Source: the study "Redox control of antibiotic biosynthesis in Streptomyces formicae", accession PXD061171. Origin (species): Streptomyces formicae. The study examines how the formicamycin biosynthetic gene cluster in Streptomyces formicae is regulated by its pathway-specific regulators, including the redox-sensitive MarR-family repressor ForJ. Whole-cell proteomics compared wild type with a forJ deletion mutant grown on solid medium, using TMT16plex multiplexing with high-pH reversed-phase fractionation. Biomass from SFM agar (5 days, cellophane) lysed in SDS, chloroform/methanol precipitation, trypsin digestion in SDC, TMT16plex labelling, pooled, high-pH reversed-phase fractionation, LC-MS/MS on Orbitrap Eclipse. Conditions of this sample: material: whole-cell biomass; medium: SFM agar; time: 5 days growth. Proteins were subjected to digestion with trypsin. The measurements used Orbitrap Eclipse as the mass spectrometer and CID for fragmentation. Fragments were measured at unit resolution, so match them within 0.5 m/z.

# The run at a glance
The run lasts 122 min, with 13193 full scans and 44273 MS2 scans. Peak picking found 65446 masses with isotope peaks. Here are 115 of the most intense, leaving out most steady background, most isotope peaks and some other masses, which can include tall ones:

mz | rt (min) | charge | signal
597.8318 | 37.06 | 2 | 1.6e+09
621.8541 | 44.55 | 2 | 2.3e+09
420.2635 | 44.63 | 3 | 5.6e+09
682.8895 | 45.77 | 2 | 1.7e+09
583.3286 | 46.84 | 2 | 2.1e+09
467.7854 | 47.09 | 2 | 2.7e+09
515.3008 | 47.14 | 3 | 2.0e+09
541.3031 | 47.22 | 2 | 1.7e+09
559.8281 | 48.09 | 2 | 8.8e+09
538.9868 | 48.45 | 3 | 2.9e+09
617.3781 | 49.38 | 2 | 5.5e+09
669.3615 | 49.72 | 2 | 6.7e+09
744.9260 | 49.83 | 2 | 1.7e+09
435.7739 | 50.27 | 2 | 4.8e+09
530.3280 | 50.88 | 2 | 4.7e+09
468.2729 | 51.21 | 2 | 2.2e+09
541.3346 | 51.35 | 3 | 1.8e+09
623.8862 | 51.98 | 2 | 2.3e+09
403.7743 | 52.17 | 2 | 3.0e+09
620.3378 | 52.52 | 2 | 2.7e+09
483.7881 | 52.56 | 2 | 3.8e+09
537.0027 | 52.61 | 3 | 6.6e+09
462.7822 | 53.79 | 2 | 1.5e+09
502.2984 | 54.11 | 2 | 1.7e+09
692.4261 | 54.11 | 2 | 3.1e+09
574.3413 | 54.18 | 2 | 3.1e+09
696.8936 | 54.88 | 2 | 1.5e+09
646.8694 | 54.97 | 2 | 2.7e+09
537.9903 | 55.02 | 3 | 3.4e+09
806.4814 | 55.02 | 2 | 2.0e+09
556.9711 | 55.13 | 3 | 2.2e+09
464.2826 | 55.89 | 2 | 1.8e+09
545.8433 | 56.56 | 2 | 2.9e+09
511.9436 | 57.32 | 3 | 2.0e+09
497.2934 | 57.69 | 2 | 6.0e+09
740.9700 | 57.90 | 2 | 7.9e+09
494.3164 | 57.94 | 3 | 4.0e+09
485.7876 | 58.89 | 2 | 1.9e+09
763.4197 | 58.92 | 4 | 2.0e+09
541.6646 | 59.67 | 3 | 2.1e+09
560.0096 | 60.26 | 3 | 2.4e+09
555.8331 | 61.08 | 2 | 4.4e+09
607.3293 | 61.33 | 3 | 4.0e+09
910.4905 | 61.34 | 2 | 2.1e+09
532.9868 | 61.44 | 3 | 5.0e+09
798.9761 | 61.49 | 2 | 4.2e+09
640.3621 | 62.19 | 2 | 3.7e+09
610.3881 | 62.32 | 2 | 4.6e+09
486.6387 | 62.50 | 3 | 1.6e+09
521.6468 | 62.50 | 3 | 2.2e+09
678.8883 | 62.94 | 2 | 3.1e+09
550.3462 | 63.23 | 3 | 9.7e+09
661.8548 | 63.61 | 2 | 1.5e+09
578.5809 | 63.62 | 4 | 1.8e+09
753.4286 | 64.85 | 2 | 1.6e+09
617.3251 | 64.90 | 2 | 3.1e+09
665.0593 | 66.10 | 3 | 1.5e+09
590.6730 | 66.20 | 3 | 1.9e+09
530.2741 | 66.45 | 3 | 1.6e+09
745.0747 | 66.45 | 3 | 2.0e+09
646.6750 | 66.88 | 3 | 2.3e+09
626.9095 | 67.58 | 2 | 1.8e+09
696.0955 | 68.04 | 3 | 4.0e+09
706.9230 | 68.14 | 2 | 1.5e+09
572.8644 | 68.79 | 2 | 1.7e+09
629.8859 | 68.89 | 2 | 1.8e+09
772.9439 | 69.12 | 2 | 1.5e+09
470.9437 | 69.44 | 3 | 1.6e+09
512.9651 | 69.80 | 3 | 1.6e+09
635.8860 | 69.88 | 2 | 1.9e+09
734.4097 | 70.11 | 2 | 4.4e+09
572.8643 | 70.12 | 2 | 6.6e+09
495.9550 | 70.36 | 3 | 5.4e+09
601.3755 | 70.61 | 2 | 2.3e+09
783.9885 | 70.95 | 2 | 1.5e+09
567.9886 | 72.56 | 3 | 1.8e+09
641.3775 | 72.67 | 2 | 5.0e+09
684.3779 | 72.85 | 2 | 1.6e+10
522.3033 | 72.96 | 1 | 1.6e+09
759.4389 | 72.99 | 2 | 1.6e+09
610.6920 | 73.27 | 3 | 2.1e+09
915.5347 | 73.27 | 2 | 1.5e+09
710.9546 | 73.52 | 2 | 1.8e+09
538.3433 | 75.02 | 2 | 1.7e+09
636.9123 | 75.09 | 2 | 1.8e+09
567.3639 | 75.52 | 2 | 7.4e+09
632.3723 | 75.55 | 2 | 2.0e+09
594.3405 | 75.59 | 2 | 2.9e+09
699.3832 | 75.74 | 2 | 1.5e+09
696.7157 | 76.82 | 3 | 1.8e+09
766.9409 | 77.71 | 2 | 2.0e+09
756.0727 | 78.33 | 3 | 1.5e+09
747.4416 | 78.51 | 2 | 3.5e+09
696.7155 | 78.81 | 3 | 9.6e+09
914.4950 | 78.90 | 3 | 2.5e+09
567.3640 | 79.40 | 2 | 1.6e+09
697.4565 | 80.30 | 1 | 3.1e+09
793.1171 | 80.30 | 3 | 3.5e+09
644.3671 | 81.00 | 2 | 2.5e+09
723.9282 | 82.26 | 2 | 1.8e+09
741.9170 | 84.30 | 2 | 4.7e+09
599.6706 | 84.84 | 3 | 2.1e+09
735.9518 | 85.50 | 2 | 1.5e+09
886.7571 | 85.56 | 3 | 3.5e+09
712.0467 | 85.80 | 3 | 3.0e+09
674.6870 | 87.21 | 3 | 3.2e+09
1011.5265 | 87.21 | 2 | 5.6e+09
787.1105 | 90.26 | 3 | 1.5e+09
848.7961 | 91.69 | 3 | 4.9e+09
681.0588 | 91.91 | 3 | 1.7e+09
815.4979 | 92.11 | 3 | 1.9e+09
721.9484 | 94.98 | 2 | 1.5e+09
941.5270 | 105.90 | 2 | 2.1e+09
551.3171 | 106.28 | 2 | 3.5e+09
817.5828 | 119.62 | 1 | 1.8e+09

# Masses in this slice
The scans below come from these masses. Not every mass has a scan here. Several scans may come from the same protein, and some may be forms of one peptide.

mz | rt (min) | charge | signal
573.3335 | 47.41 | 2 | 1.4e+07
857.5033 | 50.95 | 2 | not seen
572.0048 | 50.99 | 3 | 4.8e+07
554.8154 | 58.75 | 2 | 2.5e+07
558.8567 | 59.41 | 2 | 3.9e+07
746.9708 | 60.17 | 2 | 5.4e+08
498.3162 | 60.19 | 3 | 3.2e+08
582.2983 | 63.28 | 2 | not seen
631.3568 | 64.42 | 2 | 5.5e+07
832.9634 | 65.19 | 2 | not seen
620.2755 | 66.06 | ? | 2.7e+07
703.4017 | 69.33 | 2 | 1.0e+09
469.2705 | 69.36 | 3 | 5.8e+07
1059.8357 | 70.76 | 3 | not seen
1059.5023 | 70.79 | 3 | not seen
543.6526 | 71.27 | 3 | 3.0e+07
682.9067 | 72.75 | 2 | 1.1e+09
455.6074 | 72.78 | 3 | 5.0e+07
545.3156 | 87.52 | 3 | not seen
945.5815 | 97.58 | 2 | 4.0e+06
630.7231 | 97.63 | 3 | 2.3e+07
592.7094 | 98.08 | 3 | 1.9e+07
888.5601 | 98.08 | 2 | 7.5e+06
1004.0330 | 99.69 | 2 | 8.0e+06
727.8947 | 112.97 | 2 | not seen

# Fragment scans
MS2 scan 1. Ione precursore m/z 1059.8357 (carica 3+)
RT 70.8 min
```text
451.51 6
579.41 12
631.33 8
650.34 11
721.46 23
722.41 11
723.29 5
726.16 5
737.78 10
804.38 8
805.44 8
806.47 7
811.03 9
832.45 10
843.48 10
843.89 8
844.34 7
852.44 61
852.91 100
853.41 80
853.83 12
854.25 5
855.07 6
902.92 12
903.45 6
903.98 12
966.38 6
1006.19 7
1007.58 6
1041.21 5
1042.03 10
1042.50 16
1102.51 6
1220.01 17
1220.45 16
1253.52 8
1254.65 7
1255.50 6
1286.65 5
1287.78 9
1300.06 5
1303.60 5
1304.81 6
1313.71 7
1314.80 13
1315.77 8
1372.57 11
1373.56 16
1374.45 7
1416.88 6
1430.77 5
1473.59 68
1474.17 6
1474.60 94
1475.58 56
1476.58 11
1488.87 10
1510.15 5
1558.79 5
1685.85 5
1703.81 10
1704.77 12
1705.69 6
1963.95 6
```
Proposed peptide: [TMTpro]-SC[Carbamidomethyl]GNC[Carbamidomethyl]DTC[Carbamidomethyl]LTPPETWDGTVAAQK[TMTpro] picked at isotope +1
Confidence: 80%
Other possibilities: none
Matched peaks: 579.41 [y2] | 650.34 [y3] | 721.46 [y4] | 722.41 [y4 iso1] | 804.38 [y12++] | 843.48 [y13-H2O++] | 852.91 [y13++] | 902.92 [y14++] | 1042.50 [b15++] | 1220.01 [b19-H2O++ or b19-NH3++] | 1300.06 [b21++] | 1372.57 [b9] | 1473.59 [b10] | 1685.85 [y13-H2O] | 1703.81 [y13] | 1704.77 [y13 iso1]

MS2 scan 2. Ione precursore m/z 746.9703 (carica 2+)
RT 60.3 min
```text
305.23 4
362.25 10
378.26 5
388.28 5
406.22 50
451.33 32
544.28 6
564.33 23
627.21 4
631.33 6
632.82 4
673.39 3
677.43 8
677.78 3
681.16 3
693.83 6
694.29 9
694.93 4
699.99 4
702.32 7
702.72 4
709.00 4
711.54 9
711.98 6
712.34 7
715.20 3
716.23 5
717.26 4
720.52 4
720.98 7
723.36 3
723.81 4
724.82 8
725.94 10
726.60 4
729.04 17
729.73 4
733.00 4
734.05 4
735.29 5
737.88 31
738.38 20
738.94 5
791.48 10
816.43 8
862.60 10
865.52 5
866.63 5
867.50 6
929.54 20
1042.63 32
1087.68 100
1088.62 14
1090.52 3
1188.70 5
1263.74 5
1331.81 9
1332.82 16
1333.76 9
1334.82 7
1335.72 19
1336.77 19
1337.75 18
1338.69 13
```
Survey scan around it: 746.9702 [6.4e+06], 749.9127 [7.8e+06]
Proposed peptide: [TMTpro]-TPQANIIK[TMTpro]
Confidence: 99%
Other possibilities: none
Matched peaks: 378.26 [a1] | 406.22 [b1] | 451.33 [y1] | 564.33 [y2] | 631.33 [b3] | 677.43 [y3] | 702.32 [b4] | 737.88 [precursor-H2O++] | 791.48 [y4] | 816.43 [b5] | 862.60 [y5] | 929.54 [b6] | 1042.63 [b7] | 1087.68 [y7] | 1088.62 [y7 iso1]

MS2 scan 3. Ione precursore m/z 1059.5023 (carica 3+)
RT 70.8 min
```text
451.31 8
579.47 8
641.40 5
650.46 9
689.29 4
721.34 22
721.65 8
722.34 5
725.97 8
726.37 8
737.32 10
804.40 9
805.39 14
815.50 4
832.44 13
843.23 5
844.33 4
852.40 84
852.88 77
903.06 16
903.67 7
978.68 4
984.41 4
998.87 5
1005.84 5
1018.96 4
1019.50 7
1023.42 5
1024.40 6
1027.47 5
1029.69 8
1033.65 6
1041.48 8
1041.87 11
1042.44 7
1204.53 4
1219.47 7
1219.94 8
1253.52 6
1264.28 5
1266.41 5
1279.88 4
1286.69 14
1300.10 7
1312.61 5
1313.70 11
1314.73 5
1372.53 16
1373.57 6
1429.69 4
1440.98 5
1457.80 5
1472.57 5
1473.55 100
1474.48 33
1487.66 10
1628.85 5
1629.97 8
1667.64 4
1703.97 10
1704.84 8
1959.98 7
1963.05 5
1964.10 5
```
Proposed peptide: [TMTpro]-SC[Carbamidomethyl]GNC[Carbamidomethyl]DTC[Carbamidomethyl]LTPPETWDGTVAAQK[TMTpro]
Confidence: 99%
Other possibilities: none
Matched peaks: 451.31 [y1] | 579.47 [y2] | 650.46 [y3] | 721.34 [y4] | 737.32 [b10++] | 804.40 [y12++] | 852.40 [y13++] | 903.06 [y14++] | 978.68 [y7] | 1033.65 [b15-H2O++] | 1264.28 [b20++] | 1279.88 [y9] | 1372.53 [b9] | 1373.57 [b9 iso1] | 1473.55 [b10] | 1474.48 [b10 iso1] | 1667.64 [b12] | 1703.97 [y13] | 1704.84 [y13 iso1]

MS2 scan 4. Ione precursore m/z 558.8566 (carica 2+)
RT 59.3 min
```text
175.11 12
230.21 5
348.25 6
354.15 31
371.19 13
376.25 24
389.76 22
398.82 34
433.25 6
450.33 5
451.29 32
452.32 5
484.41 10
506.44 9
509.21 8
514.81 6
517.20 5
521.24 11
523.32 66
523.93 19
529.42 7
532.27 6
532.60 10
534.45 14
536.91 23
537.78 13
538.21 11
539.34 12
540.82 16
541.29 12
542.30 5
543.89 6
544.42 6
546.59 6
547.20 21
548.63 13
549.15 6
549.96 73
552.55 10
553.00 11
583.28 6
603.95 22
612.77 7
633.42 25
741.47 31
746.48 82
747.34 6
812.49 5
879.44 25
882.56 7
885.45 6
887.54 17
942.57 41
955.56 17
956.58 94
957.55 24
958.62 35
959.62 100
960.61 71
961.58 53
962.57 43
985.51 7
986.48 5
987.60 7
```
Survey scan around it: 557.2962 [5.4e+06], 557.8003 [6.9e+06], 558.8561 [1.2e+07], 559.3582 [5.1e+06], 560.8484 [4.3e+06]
Proposed peptide: [TMTpro]-AGTVLPVR
Confidence: 99%
Other possibilities: none
Matched peaks: 175.11 [y1] | 348.25 [a1] | 371.19 [y3 or y7++] | 376.25 [b1] | 433.25 [b2] | 484.41 [y4] | 506.44 [a3] | 534.45 [b3] | 549.96 [precursor-H2O++] | 583.28 [y5] | 633.42 [b4] | 741.47 [y7] | 746.48 [b5] | 747.34 [b5 iso1] | 942.57 [b7]

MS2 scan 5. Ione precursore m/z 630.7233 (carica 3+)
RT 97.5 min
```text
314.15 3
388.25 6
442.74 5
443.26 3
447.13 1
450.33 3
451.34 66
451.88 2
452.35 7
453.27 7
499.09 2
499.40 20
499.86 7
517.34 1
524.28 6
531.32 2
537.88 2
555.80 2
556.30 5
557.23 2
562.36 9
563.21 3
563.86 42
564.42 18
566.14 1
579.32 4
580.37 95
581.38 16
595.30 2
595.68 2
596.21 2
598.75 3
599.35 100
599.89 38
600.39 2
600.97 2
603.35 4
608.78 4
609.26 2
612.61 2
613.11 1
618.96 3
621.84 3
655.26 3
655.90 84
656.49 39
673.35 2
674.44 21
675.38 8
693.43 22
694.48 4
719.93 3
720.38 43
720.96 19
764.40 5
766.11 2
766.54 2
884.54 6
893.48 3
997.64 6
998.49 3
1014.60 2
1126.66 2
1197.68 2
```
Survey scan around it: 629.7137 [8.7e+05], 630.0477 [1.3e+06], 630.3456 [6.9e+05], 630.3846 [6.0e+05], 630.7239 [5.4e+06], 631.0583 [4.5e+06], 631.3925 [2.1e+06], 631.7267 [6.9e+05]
Proposed peptide: [TMTpro]-NIAAPLIEAIEK[TMTpro]
Confidence: 99%
Other possibilities: none
Matched peaks: 442.74 [b6++] | 451.34 [y1] | 499.40 [b7++] | 562.36 [y2-H2O] | 563.21 [y2-H2O iso1] | 563.86 [b8++] | 580.37 [y2] | 581.38 [y2 iso1] | 599.35 [b9++] | 603.35 [b3] | 655.90 [b10++] | 674.44 [b4] | 693.43 [y3] | 694.48 [y3 iso1] | 720.38 [b11++] | 764.40 [y4] | 884.54 [b6] | 893.48 [y5] | 997.64 [b7] | 998.49 [b7 iso1] | 1126.66 [b8] | 1197.68 [b9]

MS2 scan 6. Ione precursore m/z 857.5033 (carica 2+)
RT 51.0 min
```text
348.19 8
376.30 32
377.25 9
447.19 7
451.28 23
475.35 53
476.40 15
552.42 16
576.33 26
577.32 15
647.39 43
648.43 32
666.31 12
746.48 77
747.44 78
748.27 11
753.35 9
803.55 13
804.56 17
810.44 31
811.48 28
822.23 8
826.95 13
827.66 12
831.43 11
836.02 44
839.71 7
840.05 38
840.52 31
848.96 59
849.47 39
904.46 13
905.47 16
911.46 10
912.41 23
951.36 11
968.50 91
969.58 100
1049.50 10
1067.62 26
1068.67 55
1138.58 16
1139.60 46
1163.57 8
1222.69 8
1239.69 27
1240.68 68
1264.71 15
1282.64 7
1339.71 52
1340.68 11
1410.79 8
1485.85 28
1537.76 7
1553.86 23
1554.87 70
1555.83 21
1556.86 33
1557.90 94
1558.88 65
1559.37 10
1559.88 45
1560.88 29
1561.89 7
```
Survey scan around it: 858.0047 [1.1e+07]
Proposed peptide: [TMTpro]-AVTAVGTGSNTK[TMTpro]
Confidence: 99%
Other possibilities: none
Matched peaks: 348.19 [a1] | 376.30 [b1] | 377.25 [b1 iso1] | 451.28 [y1] | 475.35 [b2] | 476.40 [b2 iso1] | 552.42 [y2] | 576.33 [b3] | 647.39 [b4] | 666.31 [y3] | 746.48 [b5] | 753.35 [y4] | 803.55 [b6] | 810.44 [y5] | 848.96 [precursor-H2O++] | 849.47 [precursor-NH3++] | 904.46 [b7] | 911.46 [y6] | 968.50 [y7] | 1049.50 [y8-H2O] | 1067.62 [y8] | 1138.58 [y9] | 1222.69 [y10-NH3] | 1239.69 [y10]

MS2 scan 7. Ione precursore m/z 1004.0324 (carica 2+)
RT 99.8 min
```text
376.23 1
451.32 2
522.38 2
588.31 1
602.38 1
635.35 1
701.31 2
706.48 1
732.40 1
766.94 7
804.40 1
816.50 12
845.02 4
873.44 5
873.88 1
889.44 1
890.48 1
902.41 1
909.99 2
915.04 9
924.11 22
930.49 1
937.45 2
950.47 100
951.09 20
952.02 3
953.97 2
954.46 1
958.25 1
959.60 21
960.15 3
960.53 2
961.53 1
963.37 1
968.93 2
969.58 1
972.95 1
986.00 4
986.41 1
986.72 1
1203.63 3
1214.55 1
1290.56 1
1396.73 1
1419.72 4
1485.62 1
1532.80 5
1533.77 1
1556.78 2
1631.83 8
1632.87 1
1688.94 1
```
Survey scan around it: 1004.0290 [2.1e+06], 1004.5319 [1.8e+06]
Proposed peptide: [TMTpro]-QADITQEISEIVGGTAA
Confidence: 90%
Other possibilities: none
Matched peaks: 816.50 [b5-NH3] | 1203.63 [b8] | 1419.72 [b10] | 1532.80 [b11] | 1533.77 [b11 iso1] | 1631.83 [b12] | 1632.87 [b12 iso1]

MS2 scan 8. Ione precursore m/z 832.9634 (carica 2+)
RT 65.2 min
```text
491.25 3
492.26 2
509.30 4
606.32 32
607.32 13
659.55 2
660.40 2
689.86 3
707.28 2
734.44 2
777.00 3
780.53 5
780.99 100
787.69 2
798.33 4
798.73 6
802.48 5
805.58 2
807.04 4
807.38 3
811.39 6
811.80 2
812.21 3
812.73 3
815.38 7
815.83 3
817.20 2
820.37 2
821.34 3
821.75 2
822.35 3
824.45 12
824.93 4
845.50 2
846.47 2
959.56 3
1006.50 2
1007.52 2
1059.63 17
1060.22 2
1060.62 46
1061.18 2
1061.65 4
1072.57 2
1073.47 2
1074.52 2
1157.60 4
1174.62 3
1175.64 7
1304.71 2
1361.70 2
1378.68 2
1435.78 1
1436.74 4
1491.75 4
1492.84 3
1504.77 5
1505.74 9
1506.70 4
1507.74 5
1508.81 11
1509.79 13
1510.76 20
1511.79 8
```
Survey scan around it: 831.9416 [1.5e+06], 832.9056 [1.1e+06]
Proposed peptide: [TMTpro]-GEDTISVTGNVLR
Confidence: 90%
Other possibilities: none
Matched peaks: 491.25 [b2] | 606.32 [b3] | 607.32 [b3 iso1] | 659.55 [y6] | 802.48 [b5-H2O] | 845.50 [y8] | 1006.50 [b7] | 1059.63 [y10] | 1157.60 [y11-NH3] | 1174.62 [y11]

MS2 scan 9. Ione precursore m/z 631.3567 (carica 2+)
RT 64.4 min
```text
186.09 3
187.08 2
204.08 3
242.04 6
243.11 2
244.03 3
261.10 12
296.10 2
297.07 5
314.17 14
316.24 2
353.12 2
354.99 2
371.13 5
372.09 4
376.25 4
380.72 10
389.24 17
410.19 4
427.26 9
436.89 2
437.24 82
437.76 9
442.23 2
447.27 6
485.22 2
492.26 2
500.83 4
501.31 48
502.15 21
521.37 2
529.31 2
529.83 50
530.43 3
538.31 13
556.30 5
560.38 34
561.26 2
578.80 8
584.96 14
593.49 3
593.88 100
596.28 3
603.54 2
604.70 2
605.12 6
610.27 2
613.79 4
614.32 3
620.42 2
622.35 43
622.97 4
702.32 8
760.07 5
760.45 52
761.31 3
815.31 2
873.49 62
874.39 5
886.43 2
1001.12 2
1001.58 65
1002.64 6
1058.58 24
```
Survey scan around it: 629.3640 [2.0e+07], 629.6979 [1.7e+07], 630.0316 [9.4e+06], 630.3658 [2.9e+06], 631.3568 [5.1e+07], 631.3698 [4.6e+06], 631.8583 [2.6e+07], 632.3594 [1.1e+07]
Proposed peptide: [TMTpro]-AAIAELQGQG
Confidence: 99%
Other possibilities: none
Matched peaks: 186.09 [y2-H2O] | 204.08 [y2] | 244.03 [y3-NH3] | 261.10 [y3] | 371.13 [y4-H2O] | 376.25 [b1] | 389.24 [y4] | 447.27 [b2] | 485.22 [y5-NH3] | 560.38 [b3] | 561.26 [b3 iso1] | 622.35 [precursor-H2O++] | 702.32 [y7] | 760.45 [b5] | 761.31 [b5 iso1] | 873.49 [b6] | 874.39 [b6 iso1] | 886.43 [y9] | 1001.58 [b7] | 1002.64 [b7 iso1] | 1058.58 [b8]

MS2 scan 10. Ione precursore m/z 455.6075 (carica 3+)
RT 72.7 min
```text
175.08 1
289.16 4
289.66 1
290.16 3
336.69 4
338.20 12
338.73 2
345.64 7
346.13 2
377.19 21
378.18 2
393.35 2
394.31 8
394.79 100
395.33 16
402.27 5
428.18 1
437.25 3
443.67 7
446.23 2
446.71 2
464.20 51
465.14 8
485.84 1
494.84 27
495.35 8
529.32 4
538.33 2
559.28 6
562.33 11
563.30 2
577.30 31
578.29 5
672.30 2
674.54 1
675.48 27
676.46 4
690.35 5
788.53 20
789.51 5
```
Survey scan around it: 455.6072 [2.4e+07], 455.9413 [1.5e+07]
Proposed peptide: [TMTpro]-SAVLLLSSDR
Confidence: 99%
Other possibilities: none
Matched peaks: 289.16 [y5++] | 336.69 [y6-H2O++] | 338.20 [b4++] | 345.64 [y6++] | 377.19 [y3] | 378.18 [y3 iso1] | 393.35 [y7-H2O++] | 394.79 [b5++] | 402.27 [y7++] | 464.20 [y4] | 465.14 [y4 iso1] | 494.84 [b7++] | 529.32 [b8-H2O++] | 559.28 [y5-H2O] | 562.33 [b3] | 563.30 [b3 iso1] | 577.30 [y5] | 578.29 [y5 iso1] | 675.48 [b4] | 676.46 [b4 iso1] | 690.35 [y6] | 788.53 [b5] | 789.51 [b5 iso1]

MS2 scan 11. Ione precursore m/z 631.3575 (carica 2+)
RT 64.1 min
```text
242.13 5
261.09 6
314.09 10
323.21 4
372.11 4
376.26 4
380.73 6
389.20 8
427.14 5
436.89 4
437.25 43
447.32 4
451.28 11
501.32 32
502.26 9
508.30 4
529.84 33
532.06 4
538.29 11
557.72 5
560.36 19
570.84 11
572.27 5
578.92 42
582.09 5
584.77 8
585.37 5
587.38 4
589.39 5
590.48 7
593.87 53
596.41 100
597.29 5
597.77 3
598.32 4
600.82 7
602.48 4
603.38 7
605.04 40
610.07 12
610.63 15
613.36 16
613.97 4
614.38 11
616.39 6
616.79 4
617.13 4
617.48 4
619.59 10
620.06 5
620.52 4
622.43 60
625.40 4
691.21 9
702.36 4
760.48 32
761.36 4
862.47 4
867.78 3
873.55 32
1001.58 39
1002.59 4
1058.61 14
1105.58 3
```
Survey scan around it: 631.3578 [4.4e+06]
Same precursor as scan 9 and at about the same time. The peaks in common include that scan's b3, b5, b6, b7, b8, y3, y4 and y7.
Proposed peptide: [TMTpro]-AAIAELQGQG
Confidence: 99%
Other possibilities: none
Matched peaks: 261.09 [y3] | 372.11 [y4-NH3] | 376.26 [b1] | 389.20 [y4] | 447.32 [b2] | 502.26 [y5] | 560.36 [b3] | 603.38 [a4] | 613.36 [b4-H2O] | 622.43 [precursor-H2O++] | 702.36 [y7] | 760.48 [b5] | 761.36 [b5 iso1] | 873.55 [b6] | 1001.58 [b7] | 1002.59 [b7 iso1] | 1058.61 [b8]

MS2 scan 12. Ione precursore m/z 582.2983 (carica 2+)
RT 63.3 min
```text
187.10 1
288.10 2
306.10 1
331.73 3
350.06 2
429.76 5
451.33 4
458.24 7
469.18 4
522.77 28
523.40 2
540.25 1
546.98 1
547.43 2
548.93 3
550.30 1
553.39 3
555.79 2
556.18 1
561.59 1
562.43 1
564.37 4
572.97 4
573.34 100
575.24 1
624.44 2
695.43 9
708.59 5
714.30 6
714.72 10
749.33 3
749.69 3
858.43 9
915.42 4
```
Proposed peptide: [TMTpro]-TFAAYGET
Confidence: 99%
Other possibilities: none
Matched peaks: 288.10 [y3-H2O] | 306.10 [y3] | 451.33 [y4-H2O] | 469.18 [y4] | 553.39 [b2] | 573.34 [precursor-H2O++] | 695.43 [b4] | 858.43 [b5] | 915.42 [b6]

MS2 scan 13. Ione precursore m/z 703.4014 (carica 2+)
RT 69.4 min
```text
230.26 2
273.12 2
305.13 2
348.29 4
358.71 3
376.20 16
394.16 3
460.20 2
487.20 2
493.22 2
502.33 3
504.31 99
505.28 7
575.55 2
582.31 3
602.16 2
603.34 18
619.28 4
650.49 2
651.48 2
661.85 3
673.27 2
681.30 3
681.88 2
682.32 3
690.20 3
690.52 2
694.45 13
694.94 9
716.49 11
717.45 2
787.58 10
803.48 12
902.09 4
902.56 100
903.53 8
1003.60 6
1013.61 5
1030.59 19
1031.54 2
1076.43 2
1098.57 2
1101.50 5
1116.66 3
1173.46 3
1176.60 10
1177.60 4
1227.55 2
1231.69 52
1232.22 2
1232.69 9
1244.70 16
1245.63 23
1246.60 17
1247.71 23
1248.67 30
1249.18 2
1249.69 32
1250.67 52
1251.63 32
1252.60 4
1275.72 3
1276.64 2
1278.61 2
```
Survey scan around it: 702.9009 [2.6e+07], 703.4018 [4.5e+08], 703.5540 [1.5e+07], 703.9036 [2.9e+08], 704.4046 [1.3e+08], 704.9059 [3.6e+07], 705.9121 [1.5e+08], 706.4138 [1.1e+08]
Proposed peptide: [TMTpro]-AQVLADTLDR
Confidence: 99%
Other possibilities: none
Matched peaks: 348.29 [a1] | 376.20 [b1] | 504.31 [y4 or b2] | 603.34 [b3] | 619.28 [y5] | 694.45 [precursor-H2O++] | 716.49 [b4] | 717.45 [b4 iso1] | 787.58 [b5] | 803.48 [y7] | 902.56 [y8] | 903.53 [y8 iso1] | 1003.60 [b7] | 1013.61 [y9-NH3] | 1030.59 [y9] | 1031.54 [y9 iso1] | 1116.66 [b8] | 1231.69 [b9]

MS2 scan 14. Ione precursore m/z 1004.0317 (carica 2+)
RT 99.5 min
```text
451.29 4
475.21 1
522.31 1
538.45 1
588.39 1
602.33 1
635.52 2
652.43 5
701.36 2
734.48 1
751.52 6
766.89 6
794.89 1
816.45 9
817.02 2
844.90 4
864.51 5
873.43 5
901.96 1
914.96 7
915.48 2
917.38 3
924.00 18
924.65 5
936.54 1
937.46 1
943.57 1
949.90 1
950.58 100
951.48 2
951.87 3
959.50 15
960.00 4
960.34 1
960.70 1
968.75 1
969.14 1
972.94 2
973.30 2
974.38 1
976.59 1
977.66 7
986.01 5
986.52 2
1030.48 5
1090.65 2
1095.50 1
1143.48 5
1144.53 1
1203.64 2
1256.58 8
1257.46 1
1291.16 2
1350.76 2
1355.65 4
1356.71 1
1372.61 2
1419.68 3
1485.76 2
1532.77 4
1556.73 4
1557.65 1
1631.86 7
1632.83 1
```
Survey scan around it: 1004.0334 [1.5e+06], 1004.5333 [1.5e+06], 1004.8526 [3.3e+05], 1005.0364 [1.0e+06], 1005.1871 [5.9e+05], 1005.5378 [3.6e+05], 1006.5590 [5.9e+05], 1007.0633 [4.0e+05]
Same precursor as scan 7 and at about the same time. Recurring here: that scan's b8, b10, b11 and b12.
Proposed peptide: [TMTpro]-QADITQEISEIVGGTAA
Confidence: 90%
Other possibilities: none
Matched peaks: 816.45 [b5-NH3] | 917.38 [y10] | 1203.64 [b8] | 1419.68 [b10] | 1532.77 [b11] | 1556.73 [y16-H2O] | 1631.86 [b12] | 1632.83 [b12 iso1]

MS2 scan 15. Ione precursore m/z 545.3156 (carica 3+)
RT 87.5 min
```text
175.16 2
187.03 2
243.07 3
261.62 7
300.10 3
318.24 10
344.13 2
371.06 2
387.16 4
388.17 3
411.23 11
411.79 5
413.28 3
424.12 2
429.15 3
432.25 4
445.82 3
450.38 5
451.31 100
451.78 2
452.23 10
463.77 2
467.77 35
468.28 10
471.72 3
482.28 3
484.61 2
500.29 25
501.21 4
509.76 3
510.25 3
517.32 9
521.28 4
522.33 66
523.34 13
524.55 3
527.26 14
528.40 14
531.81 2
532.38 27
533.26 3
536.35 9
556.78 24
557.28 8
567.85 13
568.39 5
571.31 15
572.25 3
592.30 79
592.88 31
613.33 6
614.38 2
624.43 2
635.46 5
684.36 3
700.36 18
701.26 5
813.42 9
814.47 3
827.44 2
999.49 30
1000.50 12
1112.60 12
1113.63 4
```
Proposed peptide: ISDALAELGELAK[TMTpro]
Confidence: 99%
Other possibilities: none
Matched peaks: 318.24 [y3++] | 387.16 [b4] | 411.23 [y5++] | 451.31 [y1] | 467.77 [y6++] | 482.28 [b5-H2O] | 500.29 [b5] | 501.21 [b5 iso1] | 522.33 [y2] | 523.34 [y2 iso1] | 532.38 [y7++] | 556.78 [b11++] | 567.85 [y8++] | 571.31 [b6] | 572.25 [b6 iso1] | 592.30 [b12++] | 624.43 [y9++] | 635.46 [y3] | 700.36 [b7] | 701.26 [b7 iso1] | 813.42 [b8] | 814.47 [b8 iso1] | 999.49 [b10] | 1000.50 [b10 iso1] | 1112.60 [b11] | 1113.63 [b11 iso1]

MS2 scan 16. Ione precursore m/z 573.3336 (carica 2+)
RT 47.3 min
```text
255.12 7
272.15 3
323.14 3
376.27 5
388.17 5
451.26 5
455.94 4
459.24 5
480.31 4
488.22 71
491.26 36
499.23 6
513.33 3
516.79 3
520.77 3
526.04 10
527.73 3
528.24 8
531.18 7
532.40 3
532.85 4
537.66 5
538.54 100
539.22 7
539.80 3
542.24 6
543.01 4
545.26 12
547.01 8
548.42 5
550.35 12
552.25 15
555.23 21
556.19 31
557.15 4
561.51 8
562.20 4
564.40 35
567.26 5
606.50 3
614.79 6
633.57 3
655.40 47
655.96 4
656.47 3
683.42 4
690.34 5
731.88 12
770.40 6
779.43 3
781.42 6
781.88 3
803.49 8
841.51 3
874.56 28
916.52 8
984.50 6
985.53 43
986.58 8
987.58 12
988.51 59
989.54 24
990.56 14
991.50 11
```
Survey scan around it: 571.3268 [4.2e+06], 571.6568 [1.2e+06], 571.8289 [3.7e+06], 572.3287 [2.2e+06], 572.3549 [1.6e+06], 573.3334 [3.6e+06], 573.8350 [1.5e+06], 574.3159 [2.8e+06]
Proposed peptide: [TMTpro]-ADAAGLAPR
Confidence: 99%
Other possibilities: none
Matched peaks: 255.12 [y2-NH3] | 272.15 [y2] | 376.27 [b1] | 491.26 [b2] | 513.33 [y5] | 562.20 [b3] | 564.40 [precursor-H2O++] | 633.57 [b4] | 655.40 [y7] | 690.34 [b5] | 770.40 [y8] | 803.49 [b6] | 874.56 [b7]

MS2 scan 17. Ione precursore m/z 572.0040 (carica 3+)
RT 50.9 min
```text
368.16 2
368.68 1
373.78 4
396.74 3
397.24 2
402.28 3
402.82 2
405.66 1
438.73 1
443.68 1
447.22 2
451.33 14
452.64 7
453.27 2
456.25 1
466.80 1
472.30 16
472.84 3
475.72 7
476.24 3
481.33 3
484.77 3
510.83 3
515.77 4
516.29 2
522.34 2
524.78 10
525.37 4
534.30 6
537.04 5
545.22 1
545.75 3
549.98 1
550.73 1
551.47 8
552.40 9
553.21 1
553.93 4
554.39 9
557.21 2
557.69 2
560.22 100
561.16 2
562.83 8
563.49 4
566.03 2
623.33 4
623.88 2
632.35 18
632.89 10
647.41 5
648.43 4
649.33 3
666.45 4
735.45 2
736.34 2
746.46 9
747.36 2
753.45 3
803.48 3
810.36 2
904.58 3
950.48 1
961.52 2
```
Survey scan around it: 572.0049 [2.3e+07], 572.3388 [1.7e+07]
The same neutral mass as scan 6, at another charge and at about the same time. Shared peaks include that scan's b4, b5, b6, b7, y1, y2, y3 and y4.
Proposed peptide: [TMTpro]-AVTAVGTGSNTK[TMTpro]
Confidence: 99%
Other possibilities: none
Matched peaks: 402.28 [b6++] | 451.33 [y1] | 472.30 [b8-H2O++] | 481.33 [b8++] | 484.77 [y7++] | 524.78 [b9++] | 552.40 [y2] | 553.21 [y2 iso1] | 632.35 [b11++] | 647.41 [b4] | 666.45 [y3] | 746.46 [b5] | 747.36 [b5 iso1] | 753.45 [y4] | 803.48 [b6] | 904.58 [b7]

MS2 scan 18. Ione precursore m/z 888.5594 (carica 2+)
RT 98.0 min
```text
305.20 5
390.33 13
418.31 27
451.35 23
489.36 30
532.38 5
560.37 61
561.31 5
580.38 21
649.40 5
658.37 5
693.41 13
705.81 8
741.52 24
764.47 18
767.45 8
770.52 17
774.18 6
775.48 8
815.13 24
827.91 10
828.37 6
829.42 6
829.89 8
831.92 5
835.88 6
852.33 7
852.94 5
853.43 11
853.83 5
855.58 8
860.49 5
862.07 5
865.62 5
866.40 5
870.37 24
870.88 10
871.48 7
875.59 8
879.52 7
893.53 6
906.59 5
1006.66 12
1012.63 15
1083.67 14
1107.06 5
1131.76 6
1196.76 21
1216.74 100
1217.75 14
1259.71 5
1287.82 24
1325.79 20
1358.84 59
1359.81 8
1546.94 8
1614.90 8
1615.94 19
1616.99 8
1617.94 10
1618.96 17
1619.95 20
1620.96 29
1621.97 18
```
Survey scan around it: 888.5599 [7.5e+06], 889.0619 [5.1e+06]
Relative to scan 5, the neutral mass is about 114.04 Da lighter. The peaks in common include that scan's y1, y2, y3, y4 and y5. Shifted by that mass: scan 5's b3 to 489.36 (b2 here), b4 to 560.37 (b3 here), b6 to 770.52 (b5 here), b8 to 1012.63 (b7 here), b9 to 1083.67 (b8 here).
Proposed peptide: [TMTpro]-IAAPLIEAIEK[TMTpro]
Confidence: 99%
Other possibilities: none
Matched peaks: 390.33 [a1] | 418.31 [b1] | 451.35 [y1] | 489.36 [b2] | 532.38 [a3] | 560.37 [b3] | 561.31 [b3 iso1] | 580.38 [y2] | 693.41 [y3] | 764.47 [y4] | 770.52 [b5] | 855.58 [a6] | 865.62 [b6-H2O] | 875.59 [y5-H2O] | 879.52 [precursor-H2O++] | 893.53 [y5] | 1006.66 [y6] | 1012.63 [b7] | 1083.67 [b8] | 1196.76 [b9] | 1216.74 [y8] | 1217.75 [y8 iso1] | 1287.82 [y9] | 1325.79 [b10] | 1358.84 [y10] | 1359.81 [y10 iso1]

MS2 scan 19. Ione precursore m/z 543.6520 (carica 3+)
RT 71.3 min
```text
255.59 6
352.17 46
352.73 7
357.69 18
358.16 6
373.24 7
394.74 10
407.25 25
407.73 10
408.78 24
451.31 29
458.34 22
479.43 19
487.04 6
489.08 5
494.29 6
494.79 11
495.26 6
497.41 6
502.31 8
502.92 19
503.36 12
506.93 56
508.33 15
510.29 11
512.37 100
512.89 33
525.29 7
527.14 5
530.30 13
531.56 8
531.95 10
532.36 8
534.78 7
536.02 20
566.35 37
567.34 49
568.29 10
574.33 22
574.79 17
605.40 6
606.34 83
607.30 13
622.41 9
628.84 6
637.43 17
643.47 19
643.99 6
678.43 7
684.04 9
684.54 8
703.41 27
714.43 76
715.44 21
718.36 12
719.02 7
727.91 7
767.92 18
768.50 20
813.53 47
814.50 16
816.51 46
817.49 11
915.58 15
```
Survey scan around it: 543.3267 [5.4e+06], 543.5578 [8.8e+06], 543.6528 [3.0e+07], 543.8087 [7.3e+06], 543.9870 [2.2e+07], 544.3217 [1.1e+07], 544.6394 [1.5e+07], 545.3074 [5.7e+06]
Proposed peptide: [TMTpro]-VSDPIVFGHVVR
Confidence: 99%
Other possibilities: none
Matched peaks: 255.59 [y4++] | 352.17 [b4++] | 357.69 [y6++] | 373.24 [y3] | 407.25 [y7++] | 458.34 [b6++] | 510.29 [y4] | 512.37 [y9++] | 531.95 [b7++] | 567.34 [y5] | 568.29 [y5 iso1] | 606.34 [b3] | 607.30 [b3 iso1] | 628.84 [b9++] | 678.43 [b10++] | 703.41 [b4] | 714.43 [y6] | 715.44 [y6 iso1] | 719.02 [b11-H2O++] | 727.91 [b11++] | 813.53 [y7] | 814.50 [y7 iso1] | 816.51 [b5] | 817.49 [b5 iso1] | 915.58 [b6]

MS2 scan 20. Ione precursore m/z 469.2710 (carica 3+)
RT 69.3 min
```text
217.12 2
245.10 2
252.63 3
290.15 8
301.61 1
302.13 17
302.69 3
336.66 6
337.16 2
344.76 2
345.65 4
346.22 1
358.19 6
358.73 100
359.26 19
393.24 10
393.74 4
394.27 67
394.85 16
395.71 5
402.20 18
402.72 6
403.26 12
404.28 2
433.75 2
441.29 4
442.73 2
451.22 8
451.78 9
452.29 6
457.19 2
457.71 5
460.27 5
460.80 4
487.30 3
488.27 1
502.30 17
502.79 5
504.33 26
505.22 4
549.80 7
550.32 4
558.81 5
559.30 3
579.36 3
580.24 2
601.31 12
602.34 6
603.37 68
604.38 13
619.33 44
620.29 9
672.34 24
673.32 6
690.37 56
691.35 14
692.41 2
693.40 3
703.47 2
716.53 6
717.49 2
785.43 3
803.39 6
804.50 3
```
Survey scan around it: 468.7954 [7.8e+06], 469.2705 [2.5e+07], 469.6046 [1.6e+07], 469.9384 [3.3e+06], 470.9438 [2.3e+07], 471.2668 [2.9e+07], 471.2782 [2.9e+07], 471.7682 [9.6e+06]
The same neutral mass as scan 13, in a different charge state and at about the same time. Recurring here: that scan's b3, b4, y5 and y7.
Proposed peptide: [TMTpro]-AQVLADTLDR
Confidence: 99%
Other possibilities: none
Matched peaks: 290.15 [y2] | 345.65 [y6++] | 358.73 [b4++] | 393.24 [y7-H2O++] | 394.27 [b5++] | 402.20 [y7++] | 403.26 [y3] | 404.28 [y3 iso1] | 451.78 [y8++ or b6++] | 502.30 [b7++] | 504.33 [y4 or b2] | 558.81 [b8++] | 601.31 [y5-H2O] | 603.37 [b3] | 604.38 [b3 iso1] | 619.33 [y5] | 620.29 [y5 iso1] | 672.34 [y6-H2O] | 690.37 [y6] | 691.35 [y6 iso1] | 716.53 [b4] | 717.49 [b4 iso1] | 803.39 [y7] | 804.50 [y7 iso1]

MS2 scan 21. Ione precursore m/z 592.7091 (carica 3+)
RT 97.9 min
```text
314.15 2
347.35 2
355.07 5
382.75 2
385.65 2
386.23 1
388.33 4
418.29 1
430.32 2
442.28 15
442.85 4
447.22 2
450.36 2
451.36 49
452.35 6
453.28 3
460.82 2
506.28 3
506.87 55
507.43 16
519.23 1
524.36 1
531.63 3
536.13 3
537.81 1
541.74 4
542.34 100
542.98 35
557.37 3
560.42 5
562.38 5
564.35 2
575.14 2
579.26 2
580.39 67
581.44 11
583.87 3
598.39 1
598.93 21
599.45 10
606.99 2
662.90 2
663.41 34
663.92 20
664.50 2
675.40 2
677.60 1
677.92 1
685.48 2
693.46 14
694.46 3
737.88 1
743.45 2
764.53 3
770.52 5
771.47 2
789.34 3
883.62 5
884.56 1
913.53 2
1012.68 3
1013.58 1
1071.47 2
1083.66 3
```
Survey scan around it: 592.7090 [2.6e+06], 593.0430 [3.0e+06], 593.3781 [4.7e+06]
Same neutral mass as scan 18, at another charge and at about the same time. Recurring here: that scan's b5, b7, b8, y1, y2, y3 and y4.
Proposed peptide: [TMTpro]-IAAPLIEAIEK[TMTpro]
Confidence: 99%
Other possibilities: none
Matched peaks: 442.28 [b6++] | 451.36 [y1] | 452.35 [y1 iso1] | 506.87 [b7++] | 542.34 [b8++ or b3-H2O] | 562.38 [y2-H2O] | 580.39 [y2] | 581.44 [y2 iso1] | 598.93 [b9++] | 663.41 [b10++] | 675.40 [y3-H2O] | 693.46 [y3] | 694.46 [y3 iso1] | 764.53 [y4] | 770.52 [b5] | 771.47 [b5 iso1] | 883.62 [b6] | 884.56 [b6 iso1] | 1012.68 [b7] | 1013.58 [b7 iso1] | 1083.66 [b8]

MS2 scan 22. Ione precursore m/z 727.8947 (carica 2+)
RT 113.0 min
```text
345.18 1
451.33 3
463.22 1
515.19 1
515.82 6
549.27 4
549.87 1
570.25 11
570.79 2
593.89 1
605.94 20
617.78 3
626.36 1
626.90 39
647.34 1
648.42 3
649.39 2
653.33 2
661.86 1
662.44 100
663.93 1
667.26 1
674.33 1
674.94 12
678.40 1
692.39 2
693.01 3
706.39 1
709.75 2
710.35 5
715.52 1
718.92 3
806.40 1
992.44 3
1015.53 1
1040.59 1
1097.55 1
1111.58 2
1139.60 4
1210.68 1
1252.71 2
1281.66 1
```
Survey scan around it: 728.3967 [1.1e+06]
Proposed peptide: [TMTpro]-WDSLGEFLAL
Confidence: 99%
Other possibilities: none
Matched peaks: 605.94 [b2] | 718.92 [precursor-H2O++] | 992.44 [b6] | 1111.58 [a7] | 1139.60 [b7]

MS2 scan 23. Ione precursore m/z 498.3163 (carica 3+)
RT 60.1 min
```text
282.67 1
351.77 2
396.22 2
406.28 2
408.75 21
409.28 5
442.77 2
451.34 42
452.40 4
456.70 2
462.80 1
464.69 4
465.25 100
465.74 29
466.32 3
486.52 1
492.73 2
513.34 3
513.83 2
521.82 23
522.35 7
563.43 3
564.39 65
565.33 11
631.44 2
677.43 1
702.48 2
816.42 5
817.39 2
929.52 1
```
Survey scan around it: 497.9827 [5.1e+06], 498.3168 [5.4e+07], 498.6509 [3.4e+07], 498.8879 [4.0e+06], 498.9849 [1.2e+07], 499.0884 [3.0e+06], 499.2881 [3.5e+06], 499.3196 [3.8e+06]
The same neutral mass as scan 2, in a different charge state and at about the same time. The peaks in common include that scan's b1, b3, b4, b5, b6, y1 and y2.
Proposed peptide: [TMTpro]-TPQANIIK[TMTpro]
Confidence: 99%
Other possibilities: none
Matched peaks: 406.28 [b1] | 408.75 [b5++] | 451.34 [y1] | 452.40 [y1 iso1] | 465.25 [b6++] | 521.82 [b7++] | 564.39 [y2] | 565.33 [y2 iso1] | 631.44 [b3] | 702.48 [b4] | 816.42 [b5] | 817.39 [b5 iso1] | 929.52 [b6]

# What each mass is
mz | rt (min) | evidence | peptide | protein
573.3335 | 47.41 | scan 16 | [TMTpro]-ADAAGLAPR | Alpha-glucosidase (A0A291Q332)
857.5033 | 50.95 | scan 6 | [TMTpro]-AVTAVGTGSNTK[TMTpro] | atpG
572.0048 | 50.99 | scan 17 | [TMTpro]-AVTAVGTGSNTK[TMTpro] | atpG
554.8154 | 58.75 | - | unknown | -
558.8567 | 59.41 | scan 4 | [TMTpro]-AGTVLPVR | Alpha-glucosidase (A0A291Q332)
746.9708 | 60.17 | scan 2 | [TMTpro]-TPQANIIK[TMTpro] | Isocitrate dehydrogenase [NADP] (A0A291Q3V9)
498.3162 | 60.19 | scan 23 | [TMTpro]-TPQANIIK[TMTpro] | Isocitrate dehydrogenase [NADP] (A0A291Q3V9)
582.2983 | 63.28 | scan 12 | [TMTpro]-TFAAYGET | Isocitrate dehydrogenase [NADP] (A0A291Q3V9)
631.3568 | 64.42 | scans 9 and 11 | [TMTpro]-AAIAELQGQG | Isocitrate dehydrogenase [NADP] (A0A291Q3V9)
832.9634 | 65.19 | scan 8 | [TMTpro]-GEDTISVTGNVLR | Isocitrate dehydrogenase [NADP] (A0A291Q3V9)
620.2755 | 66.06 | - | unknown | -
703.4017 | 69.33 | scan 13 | [TMTpro]-AQVLADTLDR | Isocitrate dehydrogenase [NADP] (A0A291Q3V9)
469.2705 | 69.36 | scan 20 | [TMTpro]-AQVLADTLDR | Isocitrate dehydrogenase [NADP] (A0A291Q3V9)
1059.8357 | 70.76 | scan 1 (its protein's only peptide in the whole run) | [TMTpro]-SC[Carbamidomethyl]GNC[Carbamidomethyl]DTC[Carbamidomethyl]LTPPETWDGTVAAQK[TMTpro] picked at isotope +1 (uncertain) | DNA helicase RecQ (A0A291QDG1), if the peptide is right (rests on one peptide)
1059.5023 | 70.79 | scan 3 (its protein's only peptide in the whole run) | [TMTpro]-SC[Carbamidomethyl]GNC[Carbamidomethyl]DTC[Carbamidomethyl]LTPPETWDGTVAAQK[TMTpro] | DNA helicase RecQ (A0A291QDG1) (rests on one peptide)
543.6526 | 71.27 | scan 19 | [TMTpro]-VSDPIVFGHVVR | Isocitrate dehydrogenase [NADP] (A0A291Q3V9)
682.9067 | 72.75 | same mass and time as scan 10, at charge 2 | [TMTpro]-SAVLLLSSDR | atpG
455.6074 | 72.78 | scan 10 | [TMTpro]-SAVLLLSSDR | atpG
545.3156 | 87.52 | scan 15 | ISDALAELGELAK[TMTpro] | Isocitrate dehydrogenase [NADP] (A0A291Q3V9)
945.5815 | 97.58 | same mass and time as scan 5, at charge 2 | [TMTpro]-NIAAPLIEAIEK[TMTpro] | atpG
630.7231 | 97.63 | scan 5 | [TMTpro]-NIAAPLIEAIEK[TMTpro] | atpG
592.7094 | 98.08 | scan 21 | [TMTpro]-IAAPLIEAIEK[TMTpro] | atpG
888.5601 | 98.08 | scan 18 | [TMTpro]-IAAPLIEAIEK[TMTpro] | atpG
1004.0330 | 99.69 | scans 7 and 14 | [TMTpro]-QADITQEISEIVGGTAA | atpG
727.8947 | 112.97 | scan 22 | [TMTpro]-WDSLGEFLAL | Isocitrate dehydrogenase [NADP] (A0A291Q3V9)

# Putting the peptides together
- Scans 2, 8, 9, 11, 12, 13, 15, 19, 20, 22 and 23: 8 peptides of Isocitrate dehydrogenase [NADP] (KY5_1371c, A0A291Q3V9). These scans cover residues 62-82, 95-104, 261-272, 278-285, 533-545, 599-608 and 624-633 of its 739 residues.
- Scans 4 and 16: 2 peptides of Alpha-glucosidase (KY5_1123, A0A291Q332). These scans cover residues 34-42 and 707-714 of its 786 residues.
- Scans 5, 6, 7, 10, 14, 17, 18 and 21: 5 peptides of ATP synthase gamma chain (atpG, A0A291QG19). These scans cover residues 53-64, 77-86, 152-163 and 279-295 of its 305 residues.